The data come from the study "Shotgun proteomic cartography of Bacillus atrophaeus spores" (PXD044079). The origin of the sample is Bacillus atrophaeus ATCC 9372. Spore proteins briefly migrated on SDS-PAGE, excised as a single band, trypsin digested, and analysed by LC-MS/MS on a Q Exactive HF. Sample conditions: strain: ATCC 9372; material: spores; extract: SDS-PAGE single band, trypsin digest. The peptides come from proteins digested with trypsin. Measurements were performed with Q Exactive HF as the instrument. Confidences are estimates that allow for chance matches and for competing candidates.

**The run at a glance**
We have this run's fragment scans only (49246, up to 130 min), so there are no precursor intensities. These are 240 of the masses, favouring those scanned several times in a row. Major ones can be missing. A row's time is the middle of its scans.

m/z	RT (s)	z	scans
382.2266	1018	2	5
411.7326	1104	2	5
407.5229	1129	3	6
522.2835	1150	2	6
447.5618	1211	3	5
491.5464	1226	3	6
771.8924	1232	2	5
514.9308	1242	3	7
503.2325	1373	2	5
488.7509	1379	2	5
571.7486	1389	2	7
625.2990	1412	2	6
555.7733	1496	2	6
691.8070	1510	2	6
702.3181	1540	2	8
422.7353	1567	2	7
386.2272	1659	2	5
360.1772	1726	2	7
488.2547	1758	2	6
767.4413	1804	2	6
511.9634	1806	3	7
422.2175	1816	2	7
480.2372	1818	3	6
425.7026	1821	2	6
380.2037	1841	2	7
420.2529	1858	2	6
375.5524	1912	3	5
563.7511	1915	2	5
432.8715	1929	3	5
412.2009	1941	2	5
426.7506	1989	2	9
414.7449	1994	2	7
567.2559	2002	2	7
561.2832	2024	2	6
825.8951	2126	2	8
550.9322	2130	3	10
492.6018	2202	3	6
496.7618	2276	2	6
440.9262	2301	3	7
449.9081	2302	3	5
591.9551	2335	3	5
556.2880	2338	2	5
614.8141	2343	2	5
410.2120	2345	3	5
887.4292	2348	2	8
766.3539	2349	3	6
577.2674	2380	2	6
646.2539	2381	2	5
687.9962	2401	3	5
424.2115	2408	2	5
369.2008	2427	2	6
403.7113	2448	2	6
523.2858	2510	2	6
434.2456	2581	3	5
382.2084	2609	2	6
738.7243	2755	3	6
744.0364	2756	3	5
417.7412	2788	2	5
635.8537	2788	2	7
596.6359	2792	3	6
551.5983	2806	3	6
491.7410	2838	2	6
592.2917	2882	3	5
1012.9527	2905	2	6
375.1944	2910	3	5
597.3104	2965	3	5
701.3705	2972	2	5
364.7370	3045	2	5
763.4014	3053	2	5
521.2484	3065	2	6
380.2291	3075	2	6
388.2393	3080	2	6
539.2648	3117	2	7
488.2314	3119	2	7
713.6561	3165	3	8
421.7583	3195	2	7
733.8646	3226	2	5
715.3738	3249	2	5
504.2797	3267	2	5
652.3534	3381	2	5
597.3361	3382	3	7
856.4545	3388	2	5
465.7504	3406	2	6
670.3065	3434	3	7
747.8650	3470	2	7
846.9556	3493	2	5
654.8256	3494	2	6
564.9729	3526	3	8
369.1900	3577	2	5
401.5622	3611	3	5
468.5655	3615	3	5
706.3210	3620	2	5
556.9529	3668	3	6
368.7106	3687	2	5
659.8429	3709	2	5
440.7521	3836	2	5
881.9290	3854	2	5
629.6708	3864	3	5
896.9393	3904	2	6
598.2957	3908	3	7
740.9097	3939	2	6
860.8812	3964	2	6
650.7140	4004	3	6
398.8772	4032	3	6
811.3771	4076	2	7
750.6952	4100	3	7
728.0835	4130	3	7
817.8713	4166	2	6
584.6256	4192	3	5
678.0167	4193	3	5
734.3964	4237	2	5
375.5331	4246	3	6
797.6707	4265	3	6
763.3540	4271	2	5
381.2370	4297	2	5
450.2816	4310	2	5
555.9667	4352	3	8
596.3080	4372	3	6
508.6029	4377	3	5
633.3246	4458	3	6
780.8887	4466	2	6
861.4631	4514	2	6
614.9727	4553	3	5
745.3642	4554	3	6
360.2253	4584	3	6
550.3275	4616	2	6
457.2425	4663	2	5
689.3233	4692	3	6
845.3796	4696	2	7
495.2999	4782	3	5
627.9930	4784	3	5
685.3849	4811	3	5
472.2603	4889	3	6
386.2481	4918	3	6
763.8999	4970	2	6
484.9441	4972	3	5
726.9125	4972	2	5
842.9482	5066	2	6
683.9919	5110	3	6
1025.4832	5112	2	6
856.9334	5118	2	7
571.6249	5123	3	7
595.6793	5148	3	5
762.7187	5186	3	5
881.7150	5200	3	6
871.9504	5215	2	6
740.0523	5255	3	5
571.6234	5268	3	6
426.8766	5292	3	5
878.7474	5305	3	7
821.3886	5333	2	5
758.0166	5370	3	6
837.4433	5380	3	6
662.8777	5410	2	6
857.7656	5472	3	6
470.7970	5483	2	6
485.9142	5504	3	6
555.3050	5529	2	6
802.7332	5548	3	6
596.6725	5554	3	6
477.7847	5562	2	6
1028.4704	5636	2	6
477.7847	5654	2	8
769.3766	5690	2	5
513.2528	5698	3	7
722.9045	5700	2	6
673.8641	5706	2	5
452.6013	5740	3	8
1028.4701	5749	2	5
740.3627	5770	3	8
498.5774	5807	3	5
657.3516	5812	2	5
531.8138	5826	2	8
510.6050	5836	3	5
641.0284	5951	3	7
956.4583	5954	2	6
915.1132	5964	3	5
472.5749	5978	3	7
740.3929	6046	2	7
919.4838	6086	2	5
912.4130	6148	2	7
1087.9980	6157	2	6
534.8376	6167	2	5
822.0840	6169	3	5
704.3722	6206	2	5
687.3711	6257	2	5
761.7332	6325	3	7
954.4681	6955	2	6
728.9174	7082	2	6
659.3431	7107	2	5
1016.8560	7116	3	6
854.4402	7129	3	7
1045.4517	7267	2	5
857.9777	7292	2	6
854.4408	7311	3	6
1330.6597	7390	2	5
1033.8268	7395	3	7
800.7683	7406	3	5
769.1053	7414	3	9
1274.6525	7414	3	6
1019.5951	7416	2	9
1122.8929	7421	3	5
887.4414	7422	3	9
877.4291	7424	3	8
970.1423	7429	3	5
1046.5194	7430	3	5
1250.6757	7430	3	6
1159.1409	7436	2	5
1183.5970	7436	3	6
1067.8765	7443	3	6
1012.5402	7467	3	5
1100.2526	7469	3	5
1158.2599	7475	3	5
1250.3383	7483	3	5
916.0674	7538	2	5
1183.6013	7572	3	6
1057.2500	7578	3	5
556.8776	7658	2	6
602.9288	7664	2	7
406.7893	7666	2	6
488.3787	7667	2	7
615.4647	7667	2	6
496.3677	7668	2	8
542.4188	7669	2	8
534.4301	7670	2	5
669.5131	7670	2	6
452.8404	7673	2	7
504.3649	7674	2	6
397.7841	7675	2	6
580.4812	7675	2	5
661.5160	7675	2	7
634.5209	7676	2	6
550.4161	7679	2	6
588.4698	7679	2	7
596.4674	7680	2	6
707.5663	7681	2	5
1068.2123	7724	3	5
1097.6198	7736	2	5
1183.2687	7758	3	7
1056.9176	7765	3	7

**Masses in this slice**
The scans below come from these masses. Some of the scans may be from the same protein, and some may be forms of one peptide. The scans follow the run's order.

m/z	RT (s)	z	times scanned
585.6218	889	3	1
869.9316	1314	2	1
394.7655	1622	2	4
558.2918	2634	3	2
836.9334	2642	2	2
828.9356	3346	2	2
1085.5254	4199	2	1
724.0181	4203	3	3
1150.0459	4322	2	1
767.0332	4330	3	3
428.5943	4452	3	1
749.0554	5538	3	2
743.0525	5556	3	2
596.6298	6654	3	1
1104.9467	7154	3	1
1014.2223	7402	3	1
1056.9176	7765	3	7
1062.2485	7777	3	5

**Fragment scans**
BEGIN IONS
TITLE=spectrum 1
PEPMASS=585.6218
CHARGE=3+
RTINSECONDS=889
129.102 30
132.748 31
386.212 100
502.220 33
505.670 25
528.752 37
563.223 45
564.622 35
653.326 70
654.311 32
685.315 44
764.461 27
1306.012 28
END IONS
First choice: YHRRPGSM(ox)GPVDPNR - 60%
From: Large ribosomal subunit protein uL3 (rplC, A0ABN3ZFE3), if the peptide is right
Fragment matches: 386.21: y3, 685.32: b12²⁺

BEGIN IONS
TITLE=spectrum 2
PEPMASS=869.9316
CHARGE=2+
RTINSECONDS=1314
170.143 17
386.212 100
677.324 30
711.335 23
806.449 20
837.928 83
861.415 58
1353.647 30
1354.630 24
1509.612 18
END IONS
First choice: YHRRPGSMGPVDPNR - 60%
From: Large ribosomal subunit protein uL3 (rplC, A0ABN3ZFE3), if the peptide is right
Fragment matches: 386.21: y3, 677.32: b12²⁺, 861.42: parent-NH3²⁺, 1353.65: b12

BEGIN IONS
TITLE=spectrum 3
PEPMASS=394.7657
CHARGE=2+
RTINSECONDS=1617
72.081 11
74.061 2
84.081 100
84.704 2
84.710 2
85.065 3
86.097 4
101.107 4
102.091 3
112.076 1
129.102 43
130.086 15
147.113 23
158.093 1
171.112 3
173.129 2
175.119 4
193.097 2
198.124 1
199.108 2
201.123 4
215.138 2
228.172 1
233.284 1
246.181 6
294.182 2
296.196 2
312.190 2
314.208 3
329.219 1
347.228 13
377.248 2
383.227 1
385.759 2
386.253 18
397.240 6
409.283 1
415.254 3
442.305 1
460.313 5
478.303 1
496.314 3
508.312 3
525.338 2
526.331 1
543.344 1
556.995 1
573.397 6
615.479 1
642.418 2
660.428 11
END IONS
First choice: KSLITVK - 99%
From: Large ribosomal subunit protein uL3 (rplC, A0ABN3ZFE3)
Fragment matches: 72.08: immonium V, 74.06: immonium T, 84.08: immonium K-NH3, 86.10: immonium L/I, 101.11: a1, 129.10: y1-H2O, 130.09: y1-NH3, 147.11: y1, 198.12: b2-H2O, 199.11: b2-NH3, 228.17: y2-H2O, 246.18: y2, 296.20: internal SLI-H2O, 312.19: b3-NH3, 314.21: internal SLI, 329.22: b3, 347.23: y3, 385.76: parent-H2O²⁺, 386.25: parent-NH3²⁺, 415.25: internal SLIT, 442.31: b4, 460.31: y4, 525.34: b5-H2O, 543.34: b5, 573.40: y5, 642.42: b6, 660.43: y6

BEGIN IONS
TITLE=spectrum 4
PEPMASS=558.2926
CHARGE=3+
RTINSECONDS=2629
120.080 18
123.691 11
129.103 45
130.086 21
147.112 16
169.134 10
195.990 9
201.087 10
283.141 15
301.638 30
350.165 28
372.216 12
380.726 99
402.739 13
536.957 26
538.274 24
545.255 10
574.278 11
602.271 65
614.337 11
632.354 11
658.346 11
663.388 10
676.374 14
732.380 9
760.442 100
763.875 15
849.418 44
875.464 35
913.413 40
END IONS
First choice: RPGSM(ox)GPVDPNRVFK - 99%
From: Large ribosomal subunit protein uL3 (rplC, A0ABN3ZFE3)
Fragment matches: 120.08: immonium F, 129.10: y1-H2O, 130.09: y1-NH3, 147.11: y1, 301.64: b6²⁺, 350.17: b7²⁺, 372.22: y6-NH3²⁺, 380.73: y6²⁺, 536.96: parent-CH4SO³⁺, 538.27: b6-CH4SO, 545.26: b5, 574.28: a6, 602.27: b6, 614.34: internal PNRVF, 663.39: y5, 760.44: y6, 763.88: b14²⁺, 849.42: b9-CH4SO, 875.46: y7, 913.41: b9

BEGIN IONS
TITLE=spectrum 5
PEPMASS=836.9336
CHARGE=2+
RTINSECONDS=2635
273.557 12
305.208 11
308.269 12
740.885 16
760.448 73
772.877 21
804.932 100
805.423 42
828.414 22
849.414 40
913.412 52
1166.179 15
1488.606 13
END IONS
First choice: RPGSM(ox)GPVDPNRVFK - 60%
From: Large ribosomal subunit protein uL3 (rplC, A0ABN3ZFE3), if the peptide is right
Fragment matches: 760.45: y6, 804.93: parent-CH4SO²⁺, 828.41: parent-NH3²⁺, 913.41: b9

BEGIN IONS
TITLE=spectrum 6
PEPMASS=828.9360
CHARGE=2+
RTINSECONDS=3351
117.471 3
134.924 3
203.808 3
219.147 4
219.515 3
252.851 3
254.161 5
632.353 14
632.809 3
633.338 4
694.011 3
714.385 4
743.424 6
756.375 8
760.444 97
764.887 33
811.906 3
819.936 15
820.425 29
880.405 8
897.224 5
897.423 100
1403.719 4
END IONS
First choice: RPGSMGPVDPNRVFK - 60%
From: Large ribosomal subunit protein uL3 (rplC, A0ABN3ZFE3), if the peptide is right
Fragment matches: 254.16: b2, 632.81: b12²⁺, 743.42: y6-NH3, 760.44: y6, 819.94: parent-H2O²⁺, 820.43: parent-NH3²⁺, 880.41: b9-NH3, 897.42: b9, 1403.72: y13

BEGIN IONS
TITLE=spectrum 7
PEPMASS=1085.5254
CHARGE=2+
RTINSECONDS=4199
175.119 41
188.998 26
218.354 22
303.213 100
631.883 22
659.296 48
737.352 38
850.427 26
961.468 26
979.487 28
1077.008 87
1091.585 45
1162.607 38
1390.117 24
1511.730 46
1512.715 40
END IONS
First choice: KTAENDGYEAIQLGFDDKR - 90%
From: Large ribosomal subunit protein uL3 (rplC, A0ABN3ZFE3)
Fragment matches: 175.12: y1, 303.21: y2, 659.30: b6, 737.35: y6, 850.43: y7, 961.47: y8-NH3, 1077.01: parent-NH3²⁺, 1091.59: y9, 1162.61: y10, 1511.73: y13

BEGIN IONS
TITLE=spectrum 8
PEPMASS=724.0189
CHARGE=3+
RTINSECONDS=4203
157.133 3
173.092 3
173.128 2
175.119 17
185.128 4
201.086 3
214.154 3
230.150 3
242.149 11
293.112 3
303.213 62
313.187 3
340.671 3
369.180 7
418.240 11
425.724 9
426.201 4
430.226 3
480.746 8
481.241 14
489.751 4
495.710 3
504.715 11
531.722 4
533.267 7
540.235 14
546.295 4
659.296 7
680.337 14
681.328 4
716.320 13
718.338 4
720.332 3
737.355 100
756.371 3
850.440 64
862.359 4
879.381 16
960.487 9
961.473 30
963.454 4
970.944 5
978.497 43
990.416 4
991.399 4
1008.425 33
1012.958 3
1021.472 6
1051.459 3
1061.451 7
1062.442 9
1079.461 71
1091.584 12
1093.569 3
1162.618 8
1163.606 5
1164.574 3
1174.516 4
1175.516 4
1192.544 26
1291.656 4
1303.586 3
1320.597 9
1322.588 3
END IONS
Same neutral mass as scan 7, at another charge and at about the same time. The peaks in common include scan 7's b6, y1, y2, y6, y7, y9 and y10.
First choice: KTAENDGYEAIQLGFDDKR - 99%
From: Large ribosomal subunit protein uL3 (rplC, A0ABN3ZFE3)
Fragment matches: 157.13: internal AI-CO, 173.09: internal TA, 175.12: y1, 185.13: internal AI, 201.09: internal AE, 214.15: internal IQ-CO, 230.15: b2, 242.15: internal IQ, 293.11: internal YE, 303.21: y2, 313.19: internal AIQ, 340.67: y5²⁺, 369.18: y6²⁺, 418.24: y3, 425.72: y7²⁺, 430.23: b4, 480.75: y8-H2O²⁺, 481.24: y8-NH3²⁺, 489.75: y8²⁺, 495.71: b9-H2O²⁺, 504.72: b9²⁺, 531.72: b10-NH3²⁺, 533.27: y4, 540.24: b10²⁺, 546.30: y9²⁺, 659.30: b6, 680.34: y5, 716.32: b7, 718.34: parent-NH3³⁺, 720.33: y6-NH3, 737.36: y6, 756.37: y13²⁺, 850.44: y7, 862.36: b8-NH3, 879.38: b8, 960.49: y8-H2O, 961.47: y8-NH3, 970.94: y17²⁺, 978.50: y8, 990.42: b9-H2O, 991.40: b9-NH3, 1008.43: b9, 1012.96: y18-NH3²⁺, 1021.47: y18²⁺, 1051.46: a10, 1061.45: b10-H2O, 1062.44: b10-NH3, 1079.46: b10, 1091.58: y9, 1162.62: y10, 1175.52: b11-NH3, 1192.54: b11, 1291.66: y11, 1303.59: b12-NH3, 1320.60: b12

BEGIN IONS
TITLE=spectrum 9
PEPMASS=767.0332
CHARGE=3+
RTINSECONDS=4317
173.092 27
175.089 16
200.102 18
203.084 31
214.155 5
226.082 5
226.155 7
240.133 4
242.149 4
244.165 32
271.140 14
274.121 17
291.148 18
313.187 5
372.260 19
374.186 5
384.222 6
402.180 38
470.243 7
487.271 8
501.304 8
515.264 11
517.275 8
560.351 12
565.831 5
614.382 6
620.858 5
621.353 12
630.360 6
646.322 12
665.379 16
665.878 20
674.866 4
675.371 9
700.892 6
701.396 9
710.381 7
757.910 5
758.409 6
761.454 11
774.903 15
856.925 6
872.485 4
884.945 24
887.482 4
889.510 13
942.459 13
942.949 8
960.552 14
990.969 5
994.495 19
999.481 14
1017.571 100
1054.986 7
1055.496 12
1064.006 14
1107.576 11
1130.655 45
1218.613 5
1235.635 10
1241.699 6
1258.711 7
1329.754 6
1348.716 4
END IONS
First choice: TAENDGYEAIQLGFDDKREK - 99%
From: Large ribosomal subunit protein uL3 (rplC, A0ABN3ZFE3)
Fragment matches: 173.09: b2, 313.19: internal AIQ, 560.35: y4, 674.87: y11²⁺, 675.37: y5, 710.38: y12²⁺, 774.90: y13²⁺, 884.95: y15²⁺, 942.46: y16²⁺, 990.97: y17-NH3²⁺, 994.50: y8, 999.48: y17²⁺, 1055.50: y18-NH3²⁺, 1064.01: y18²⁺, 1107.58: y9, 1218.61: y10-NH3, 1235.64: y10, 1348.72: y11
Another precursor seems to contribute: MAAQIGAQFLEKPK [z=2] - 203.08: b2, 244.17: y2, 274.12: b3, 372.26: y3, 402.18: b4, 501.30: y4, 515.26: b5, 614.38: y5, 761.45: y6, 889.51: y7, 960.55: y8, 1017.57: y9, 1130.66: y10, 1258.71: y11, 1329.75: y12

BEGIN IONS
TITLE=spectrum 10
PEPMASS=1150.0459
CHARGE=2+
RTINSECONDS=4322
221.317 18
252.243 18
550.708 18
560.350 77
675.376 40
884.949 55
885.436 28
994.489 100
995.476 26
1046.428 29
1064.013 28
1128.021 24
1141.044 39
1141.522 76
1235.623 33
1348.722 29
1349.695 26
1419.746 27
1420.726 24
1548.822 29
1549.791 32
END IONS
The same neutral mass as scan 9, in a different charge state and at about the same time. The peaks in common include scan 9's y4, y5, y8, y10, y11, y15²⁺ and y18²⁺.
First choice: TAENDGYEAIQLGFDDKREK - 90%
From: Large ribosomal subunit protein uL3 (rplC, A0ABN3ZFE3)
Fragment matches: 560.35: y4, 675.38: y5, 884.95: y15²⁺, 994.49: y8, 1046.43: b10-H2O, 1064.01: y18²⁺, 1141.04: parent-H2O²⁺, 1141.52: parent-NH3²⁺, 1235.62: y10, 1348.72: y11, 1419.75: y12, 1548.82: y13

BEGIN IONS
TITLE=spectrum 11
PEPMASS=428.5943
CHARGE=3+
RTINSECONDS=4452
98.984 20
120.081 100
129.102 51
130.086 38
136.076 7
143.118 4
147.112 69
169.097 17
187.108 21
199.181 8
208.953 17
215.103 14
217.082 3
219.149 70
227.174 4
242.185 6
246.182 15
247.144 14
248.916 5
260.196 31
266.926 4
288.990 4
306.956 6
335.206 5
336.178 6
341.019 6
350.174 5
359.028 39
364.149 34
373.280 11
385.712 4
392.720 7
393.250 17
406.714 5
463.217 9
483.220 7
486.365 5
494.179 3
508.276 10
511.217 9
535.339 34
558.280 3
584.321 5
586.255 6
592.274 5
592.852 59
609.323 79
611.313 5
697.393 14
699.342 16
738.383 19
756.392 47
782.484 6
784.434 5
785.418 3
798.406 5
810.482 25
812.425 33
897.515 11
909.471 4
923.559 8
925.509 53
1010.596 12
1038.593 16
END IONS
First choice: VDAERNLLLIK - 99%
From: Large ribosomal subunit protein uL3 (rplC, A0ABN3ZFE3)
Fragment matches: 129.10: y1-H2O, 130.09: y1-NH3, 147.11: y1, 187.11: a2, 215.10: b2, 242.19: y2-H2O, 260.20: y2, 373.28: y3, 486.37: y4, 535.34: y9²⁺, 592.85: y10²⁺, 798.41: b7
Another precursor seems to contribute: VFTDFVK [z=2] - 246.18: y2, 247.14: b2, 393.25: y3, 463.22: b4, 508.28: y4, 609.32: y5, 756.39: y6

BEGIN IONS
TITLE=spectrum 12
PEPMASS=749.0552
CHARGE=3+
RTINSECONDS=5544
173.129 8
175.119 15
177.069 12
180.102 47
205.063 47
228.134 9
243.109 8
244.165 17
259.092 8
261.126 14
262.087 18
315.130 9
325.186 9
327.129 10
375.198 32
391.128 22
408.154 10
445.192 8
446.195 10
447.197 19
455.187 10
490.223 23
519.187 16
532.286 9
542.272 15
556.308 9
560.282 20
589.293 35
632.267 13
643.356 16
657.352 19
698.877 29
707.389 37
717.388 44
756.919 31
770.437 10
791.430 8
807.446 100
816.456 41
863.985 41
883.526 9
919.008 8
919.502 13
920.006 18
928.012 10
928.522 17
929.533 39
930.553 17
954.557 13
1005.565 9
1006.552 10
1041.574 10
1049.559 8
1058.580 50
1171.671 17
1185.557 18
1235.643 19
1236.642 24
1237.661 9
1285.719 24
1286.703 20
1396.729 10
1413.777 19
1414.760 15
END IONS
First choice: M(ox)GGEQITVQNLEIVKVDAER - 99%
From: Large ribosomal subunit protein uL3 (rplC, A0ABN3ZFE3)
Fragment matches: 175.12: y1, 177.07: a2, 205.06: b2, 228.13: internal VQ, 243.11: internal QN, 262.09: b3, 315.13: internal GEQ, 327.13: b4-CH4SO, 375.20: y3, 391.13: b4, 455.19: b5-CH4SO, 490.22: y4, 519.19: b5, 589.29: y5, 632.27: b6, 643.36: y11²⁺, 698.88: y12-NH3²⁺, 707.39: y12²⁺, 717.39: y6, 756.92: y13²⁺, 807.45: y14²⁺, 816.46: y7, 863.99: y15²⁺, 919.01: y16-H2O²⁺, 919.50: y16-NH3²⁺, 920.01: y16-NH3²⁺ M+1, 928.01: y16²⁺, 929.53: y8, 1049.56: y19²⁺, 1058.58: y9, 1171.67: y10, 1285.72: y11, 1396.73: y12-NH3, 1413.78: y12

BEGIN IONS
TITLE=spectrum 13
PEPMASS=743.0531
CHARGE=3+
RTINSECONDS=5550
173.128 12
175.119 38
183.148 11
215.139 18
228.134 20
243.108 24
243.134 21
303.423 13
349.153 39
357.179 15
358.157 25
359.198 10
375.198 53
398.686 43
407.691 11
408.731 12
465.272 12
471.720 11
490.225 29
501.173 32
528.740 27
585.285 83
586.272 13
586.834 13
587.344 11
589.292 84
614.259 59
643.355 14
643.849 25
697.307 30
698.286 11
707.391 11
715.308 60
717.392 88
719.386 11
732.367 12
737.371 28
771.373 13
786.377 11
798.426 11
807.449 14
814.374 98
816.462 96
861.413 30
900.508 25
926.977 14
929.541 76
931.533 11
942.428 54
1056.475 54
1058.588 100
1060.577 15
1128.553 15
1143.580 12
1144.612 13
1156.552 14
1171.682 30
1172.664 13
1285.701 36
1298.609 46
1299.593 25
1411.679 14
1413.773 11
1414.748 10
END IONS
Compared with scan 12, this peptide measures about 18.01 Da lighter. Shared peaks include that scan's y8, y9, y10, y11, y11²⁺, y12, y12²⁺ and y14²⁺. Moved by the same mass: that scan's b5 to 501.17, b6 to 614.26.
First choice: M(ox)GGE(-h2o)QITVQNLEIVKVDAER - 85%
From: Large ribosomal subunit protein uL3 (rplC, A0ABN3ZFE3)
Fragment matches: 175.12: y1, 215.14: internal IT, 228.13: internal VQ, 243.11: internal QN, 243.13: internal LE, 357.18: internal NLE, 359.20: y6²⁺, 375.20: y3, 408.73: y7²⁺, 465.27: y8²⁺, 490.23: y4, 501.17: b5, 589.29: y5, 614.26: b6, 643.36: y11²⁺, 697.31: b7-H2O, 698.29: b7-NH3, 707.39: y12²⁺, 715.31: b7, 717.39: y6, 737.37: parent-NH3³⁺, 786.38: a8, 798.43: y14-H2O²⁺, 807.45: y14²⁺, 814.37: b8, 816.46: y7, 926.98: b17²⁺, 929.54: y8, 942.43: b9, 1056.48: b10, 1058.59: y9, 1171.68: y10, 1285.70: y11, 1298.61: b12, 1411.68: b13, 1413.77: y12

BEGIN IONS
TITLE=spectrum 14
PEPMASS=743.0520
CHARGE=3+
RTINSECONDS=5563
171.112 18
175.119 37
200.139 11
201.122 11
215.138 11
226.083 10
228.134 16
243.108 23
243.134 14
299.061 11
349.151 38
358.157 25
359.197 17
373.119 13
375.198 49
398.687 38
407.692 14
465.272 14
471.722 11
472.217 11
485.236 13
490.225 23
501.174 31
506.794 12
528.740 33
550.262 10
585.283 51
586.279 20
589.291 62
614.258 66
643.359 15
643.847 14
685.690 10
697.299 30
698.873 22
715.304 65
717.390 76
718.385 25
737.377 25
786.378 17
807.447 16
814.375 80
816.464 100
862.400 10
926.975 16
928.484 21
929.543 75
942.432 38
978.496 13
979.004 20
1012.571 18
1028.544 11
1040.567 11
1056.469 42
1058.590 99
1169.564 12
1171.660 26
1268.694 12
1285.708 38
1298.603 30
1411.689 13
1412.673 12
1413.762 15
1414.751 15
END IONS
The same precursor as scan 13 and at about the same time. The peaks in common include scan 13's y8, y8²⁺, y9, y10, y11, y11²⁺, y12 and y14²⁺.
First choice: M(ox)GGE(-h2o)QITVQNLEIVKVDAER - 85%
From: Large ribosomal subunit protein uL3 (rplC, A0ABN3ZFE3)
Fragment matches: 175.12: y1, 200.14: internal VQ-CO, 201.12: internal TV, 215.14: internal IT, 226.08: internal GGE(-h2o), 228.13: internal VQ, 243.11: internal QN, 243.13: internal LE, 359.20: y6²⁺, 373.12: b4, 375.20: y3, 465.27: y8²⁺, 472.22: y4-H2O, 485.24: internal QNLE, 490.23: y4, 501.17: b5, 550.26: b6-CH4SO, 589.29: y5, 614.26: b6, 643.36: y11²⁺, 697.30: b7-H2O, 698.87: y12-NH3²⁺, 715.30: b7, 717.39: y6, 737.38: parent-NH3³⁺, 786.38: a8, 807.45: y14²⁺, 814.38: b8, 816.46: y7, 926.98: b17²⁺, 929.54: y8, 942.43: b9, 1040.57: y19²⁺, 1056.47: b10, 1058.59: y9, 1169.56: b11, 1171.66: y10, 1268.69: y11-NH3, 1285.71: y11, 1298.60: b12, 1411.69: b13, 1413.76: y12

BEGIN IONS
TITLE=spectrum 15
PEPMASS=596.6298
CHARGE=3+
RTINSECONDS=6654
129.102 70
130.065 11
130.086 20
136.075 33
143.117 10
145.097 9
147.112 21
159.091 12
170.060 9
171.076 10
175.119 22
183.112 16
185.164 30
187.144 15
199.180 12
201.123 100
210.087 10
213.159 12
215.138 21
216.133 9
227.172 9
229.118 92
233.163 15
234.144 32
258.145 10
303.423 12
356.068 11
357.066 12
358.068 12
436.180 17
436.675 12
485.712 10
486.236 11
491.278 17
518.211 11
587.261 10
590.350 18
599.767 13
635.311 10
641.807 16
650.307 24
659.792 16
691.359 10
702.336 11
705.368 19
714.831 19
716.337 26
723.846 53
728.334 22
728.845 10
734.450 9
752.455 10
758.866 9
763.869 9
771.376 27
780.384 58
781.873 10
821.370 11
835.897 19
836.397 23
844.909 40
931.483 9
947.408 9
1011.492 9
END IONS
First choice: VEIFSAGEIVDVTGVSK + a calcium ion in place of two protons (+37.947 Da) (site open) - 90%
From: Large ribosomal subunit protein uL3 (rplC, A0ABN3ZFE3)
Fragment matches: 129.10: y1-H2O, 130.09: y1-NH3, 147.11: y1, 185.16: internal IV-CO, 201.12: a2, 213.16: internal IV, 216.13: y2-H2O, 229.12: b2, 234.14: y2, 258.15: internal VTG, 491.28: y5, 590.35: y6, 650.31: y13²⁺, 714.83: y14-H2O²⁺, 723.85: y14²⁺, 771.38: y15-H2O²⁺, 780.38: y15²⁺, 835.90: y16-H2O²⁺, 836.40: y16-NH3²⁺, 844.91: y16²⁺

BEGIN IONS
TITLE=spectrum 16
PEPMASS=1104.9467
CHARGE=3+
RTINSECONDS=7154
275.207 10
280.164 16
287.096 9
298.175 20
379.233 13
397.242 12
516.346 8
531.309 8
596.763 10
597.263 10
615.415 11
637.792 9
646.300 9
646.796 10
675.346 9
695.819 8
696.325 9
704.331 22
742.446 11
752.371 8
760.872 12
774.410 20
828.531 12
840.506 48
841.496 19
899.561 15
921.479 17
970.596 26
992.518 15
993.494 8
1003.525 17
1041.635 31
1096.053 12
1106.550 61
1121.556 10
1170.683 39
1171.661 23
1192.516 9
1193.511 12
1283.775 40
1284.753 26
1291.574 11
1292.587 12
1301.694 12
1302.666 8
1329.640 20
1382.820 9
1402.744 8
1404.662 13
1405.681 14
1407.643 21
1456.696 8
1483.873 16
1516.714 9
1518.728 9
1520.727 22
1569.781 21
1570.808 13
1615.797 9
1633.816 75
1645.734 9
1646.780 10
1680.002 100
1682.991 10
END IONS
First choice: KIGM(ox)TQVFAENGDLIPVTVIEAAANVVLQKK - 99%
From: Large ribosomal subunit protein uL3 (rplC, A0ABN3ZFE3)
Fragment matches: 275.21: y2, 280.16: internal PVT-H2O, 287.10: internal NGD, 298.18: internal PVT, 397.24: internal PVTV, 516.35: y4, 615.42: y5, 675.35: b6, 695.82: b13-NH3²⁺, 696.33: b13-NH3²⁺ M+1, 704.33: b13²⁺, 742.45: y14²⁺, 752.37: b14-NH3²⁺, 760.87: b14²⁺, 774.41: b7, 828.53: y7, 840.51: y16²⁺, 899.56: y8, 921.48: b8, 970.60: y9, 992.52: b9, 1041.64: y10, 1121.56: b10, 1170.68: y11, 1283.78: y12, 1382.82: y13, 1407.64: b13, 1483.87: y14, 1520.73: b14, 1615.80: b15-H2O, 1633.82: b15, 1680.00: y16
Another precursor seems to contribute: QRFEAMNWEVLYVEDGNNIEELTAALEK [z=3] - 531.31: y5, 1003.53: y9, 1192.52: b9, 1291.57: b10, 1404.66: b11

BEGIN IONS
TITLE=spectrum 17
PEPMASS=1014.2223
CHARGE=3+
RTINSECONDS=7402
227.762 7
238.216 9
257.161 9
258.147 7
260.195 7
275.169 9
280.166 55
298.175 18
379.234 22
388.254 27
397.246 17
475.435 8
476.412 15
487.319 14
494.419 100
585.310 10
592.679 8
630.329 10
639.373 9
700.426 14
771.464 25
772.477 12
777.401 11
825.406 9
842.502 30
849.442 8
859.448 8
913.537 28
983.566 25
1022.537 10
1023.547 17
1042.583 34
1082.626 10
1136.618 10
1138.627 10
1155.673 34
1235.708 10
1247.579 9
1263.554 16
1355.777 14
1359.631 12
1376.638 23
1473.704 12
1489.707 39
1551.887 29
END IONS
First choice: IGMTQVFAENGDLIPVTVIEAAANVVLQK - 99%
From: Large ribosomal subunit protein uL3 (rplC, A0ABN3ZFE3)
Fragment matches: 257.16: y2-H2O, 258.15: y2-NH3, 275.17: y2, 298.18: internal PVT, 388.25: y3, 487.32: y4, 630.33: b6, 700.43: y6, 771.46: y7, 777.40: b7, 842.50: y8, 913.54: y9, 1042.58: y10, 1138.63: y11-NH3, 1155.67: y11, 1263.55: b12, 1355.78: y13, 1359.63: b13-NH3, 1376.64: b13, 1489.71: b14, 1551.89: y15

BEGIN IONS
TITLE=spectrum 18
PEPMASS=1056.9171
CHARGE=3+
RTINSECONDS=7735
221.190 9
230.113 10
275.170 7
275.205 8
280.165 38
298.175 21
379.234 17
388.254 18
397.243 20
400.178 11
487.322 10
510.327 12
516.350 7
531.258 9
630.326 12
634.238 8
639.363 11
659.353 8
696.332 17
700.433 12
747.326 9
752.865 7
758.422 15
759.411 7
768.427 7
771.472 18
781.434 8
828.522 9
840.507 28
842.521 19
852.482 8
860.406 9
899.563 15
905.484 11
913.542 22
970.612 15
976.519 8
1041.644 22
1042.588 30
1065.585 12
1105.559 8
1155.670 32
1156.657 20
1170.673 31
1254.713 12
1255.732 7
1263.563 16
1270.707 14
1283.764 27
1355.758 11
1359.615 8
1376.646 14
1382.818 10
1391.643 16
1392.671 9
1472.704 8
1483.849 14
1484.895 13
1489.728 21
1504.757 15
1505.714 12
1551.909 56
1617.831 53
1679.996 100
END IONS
Relative to scan 17, this peptide measures about 128.08 Da heavier. The peaks in common include scan 17's y3, y4, y6, y7, y9, y10, y11 and y15. Moved by the same mass: that scan's b6 to 758.42 (b7 here), b7 to 905.48 (b8 here), b12 to 1391.64 (b13 here).
First choice: KIGMTQVFAENGDLIPVTVIEAAANVVLQK - 90%
From: Large ribosomal subunit protein uL3 (rplC, A0ABN3ZFE3)
Fragment matches: 275.17: y2, 280.17: internal PVT-H2O, 298.18: internal PVT, 388.25: y3, 397.24: internal PVTV, 487.32: y4, 510.33: internal PVTVI, 659.35: b6, 696.33: b13²⁺, 700.43: y6, 752.87: b14²⁺, 758.42: b7, 771.47: y7, 905.48: b8, 913.54: y9, 976.52: b9, 1042.59: y10, 1105.56: b10, 1155.67: y11, 1391.64: b13, 1504.76: b14, 1551.91: y15, 1617.83: b15

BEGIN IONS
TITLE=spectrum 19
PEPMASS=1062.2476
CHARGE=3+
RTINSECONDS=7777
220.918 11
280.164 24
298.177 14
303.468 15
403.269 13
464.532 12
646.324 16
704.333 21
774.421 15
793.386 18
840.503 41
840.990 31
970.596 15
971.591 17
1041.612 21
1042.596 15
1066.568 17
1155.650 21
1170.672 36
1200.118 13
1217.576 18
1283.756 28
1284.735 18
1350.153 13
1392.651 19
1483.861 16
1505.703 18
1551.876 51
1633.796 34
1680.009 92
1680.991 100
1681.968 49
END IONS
Against scan 16, the neutral mass is about 128.10 Da lighter. Shared peaks include scan 16's y9, y11, y12, y14, y16 and y16²⁺. Moved by the same mass: scan 16's b7 to 646.32 (b6 here), b8 to 793.39 (b7 here), b14 to 1392.65 (b13 here), b15 to 1505.70 (b14 here).
First choice: IGM(ox)TQVFAENGDLIPVTVIEAAANVVLQKK - 90%
From: Large ribosomal subunit protein uL3 (rplC, A0ABN3ZFE3)
Fragment matches: 280.16: internal PVT-H2O, 298.18: internal PVT, 403.27: y3, 646.32: b6, 793.39: b7, 840.50: y16²⁺, 970.60: y9, 971.59: y9 M+1, 1170.67: y11, 1283.76: y12, 1392.65: b13, 1483.86: y14, 1505.70: b14, 1680.01: y16

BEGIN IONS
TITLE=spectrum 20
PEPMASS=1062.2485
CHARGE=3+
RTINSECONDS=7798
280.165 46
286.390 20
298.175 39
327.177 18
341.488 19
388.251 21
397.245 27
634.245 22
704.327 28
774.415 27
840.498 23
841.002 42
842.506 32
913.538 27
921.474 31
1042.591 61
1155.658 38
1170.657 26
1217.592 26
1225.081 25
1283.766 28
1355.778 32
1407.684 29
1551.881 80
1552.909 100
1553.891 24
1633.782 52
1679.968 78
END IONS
Relative to scan 18, the neutral mass is about 15.99 Da heavier. Shared peaks include scan 18's y3, y9, y10, y11 and y15. Moved by the same mass, divided by the ion's charge: scan 18's b7 to 774.42, b8 to 921.47, b13²⁺ to 704.33.
First choice: KIGM(ox)TQVFAENGDLIPVTVIEAAANVVLQK - 90%
From: Large ribosomal subunit protein uL3 (rplC, A0ABN3ZFE3)
Fragment matches: 280.17: internal PVT-H2O, 298.18: internal PVT, 388.25: y3, 704.33: b13²⁺, 774.42: b7, 842.51: y8, 913.54: y9, 921.47: b8, 1042.59: y10, 1155.66: y11, 1217.59: b11-H2O, 1355.78: y13, 1407.68: b13, 1551.88: y15, 1633.78: b15

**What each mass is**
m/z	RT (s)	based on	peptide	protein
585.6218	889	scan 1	YHRRPGSM(ox)GPVDPNR (uncertain)	rplC, if the peptide is right
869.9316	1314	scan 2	YHRRPGSMGPVDPNR (uncertain)	rplC, if the peptide is right
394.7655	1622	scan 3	KSLITVK	rplC
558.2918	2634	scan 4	RPGSM(ox)GPVDPNRVFK	rplC
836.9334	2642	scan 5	RPGSM(ox)GPVDPNRVFK (uncertain)	rplC, if the peptide is right
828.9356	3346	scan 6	RPGSMGPVDPNRVFK (uncertain)	rplC, if the peptide is right
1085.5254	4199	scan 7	KTAENDGYEAIQLGFDDKR	rplC
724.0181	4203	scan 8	KTAENDGYEAIQLGFDDKR	rplC
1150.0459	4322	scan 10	TAENDGYEAIQLGFDDKREK	rplC
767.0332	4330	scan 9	TAENDGYEAIQLGFDDKREK	rplC
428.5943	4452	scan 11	VDAERNLLLIK	rplC
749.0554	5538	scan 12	M(ox)GGEQITVQNLEIVKVDAER	rplC
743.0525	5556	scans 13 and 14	M(ox)GGE(-h2o)QITVQNLEIVKVDAER	rplC
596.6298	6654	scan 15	VEIFSAGEIVDVTGVSK, carrying a calcium ion in place of two protons (+37.947 Da) at an undetermined site	rplC
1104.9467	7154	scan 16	KIGM(ox)TQVFAENGDLIPVTVIEAAANVVLQKK	rplC
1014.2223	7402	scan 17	IGMTQVFAENGDLIPVTVIEAAANVVLQK	rplC
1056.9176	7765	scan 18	KIGMTQVFAENGDLIPVTVIEAAANVVLQK	rplC
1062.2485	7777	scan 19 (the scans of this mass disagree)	IGM(ox)TQVFAENGDLIPVTVIEAAANVVLQKK	rplC

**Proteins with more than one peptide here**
- Scans 3, 4, 7, 8, 9, 10, 11, 12, 13, 14, 15, 16, 17, 18, 19 and 20: 11 peptides of Large ribosomal subunit protein uL3 (rplC, A0ABN3ZFE3). These scans cover residues 9-59, 99-115, 142-156, 164-189 and 197-203 of its 209 residues. Scans 1, 2, 5 and 6 may belong here too.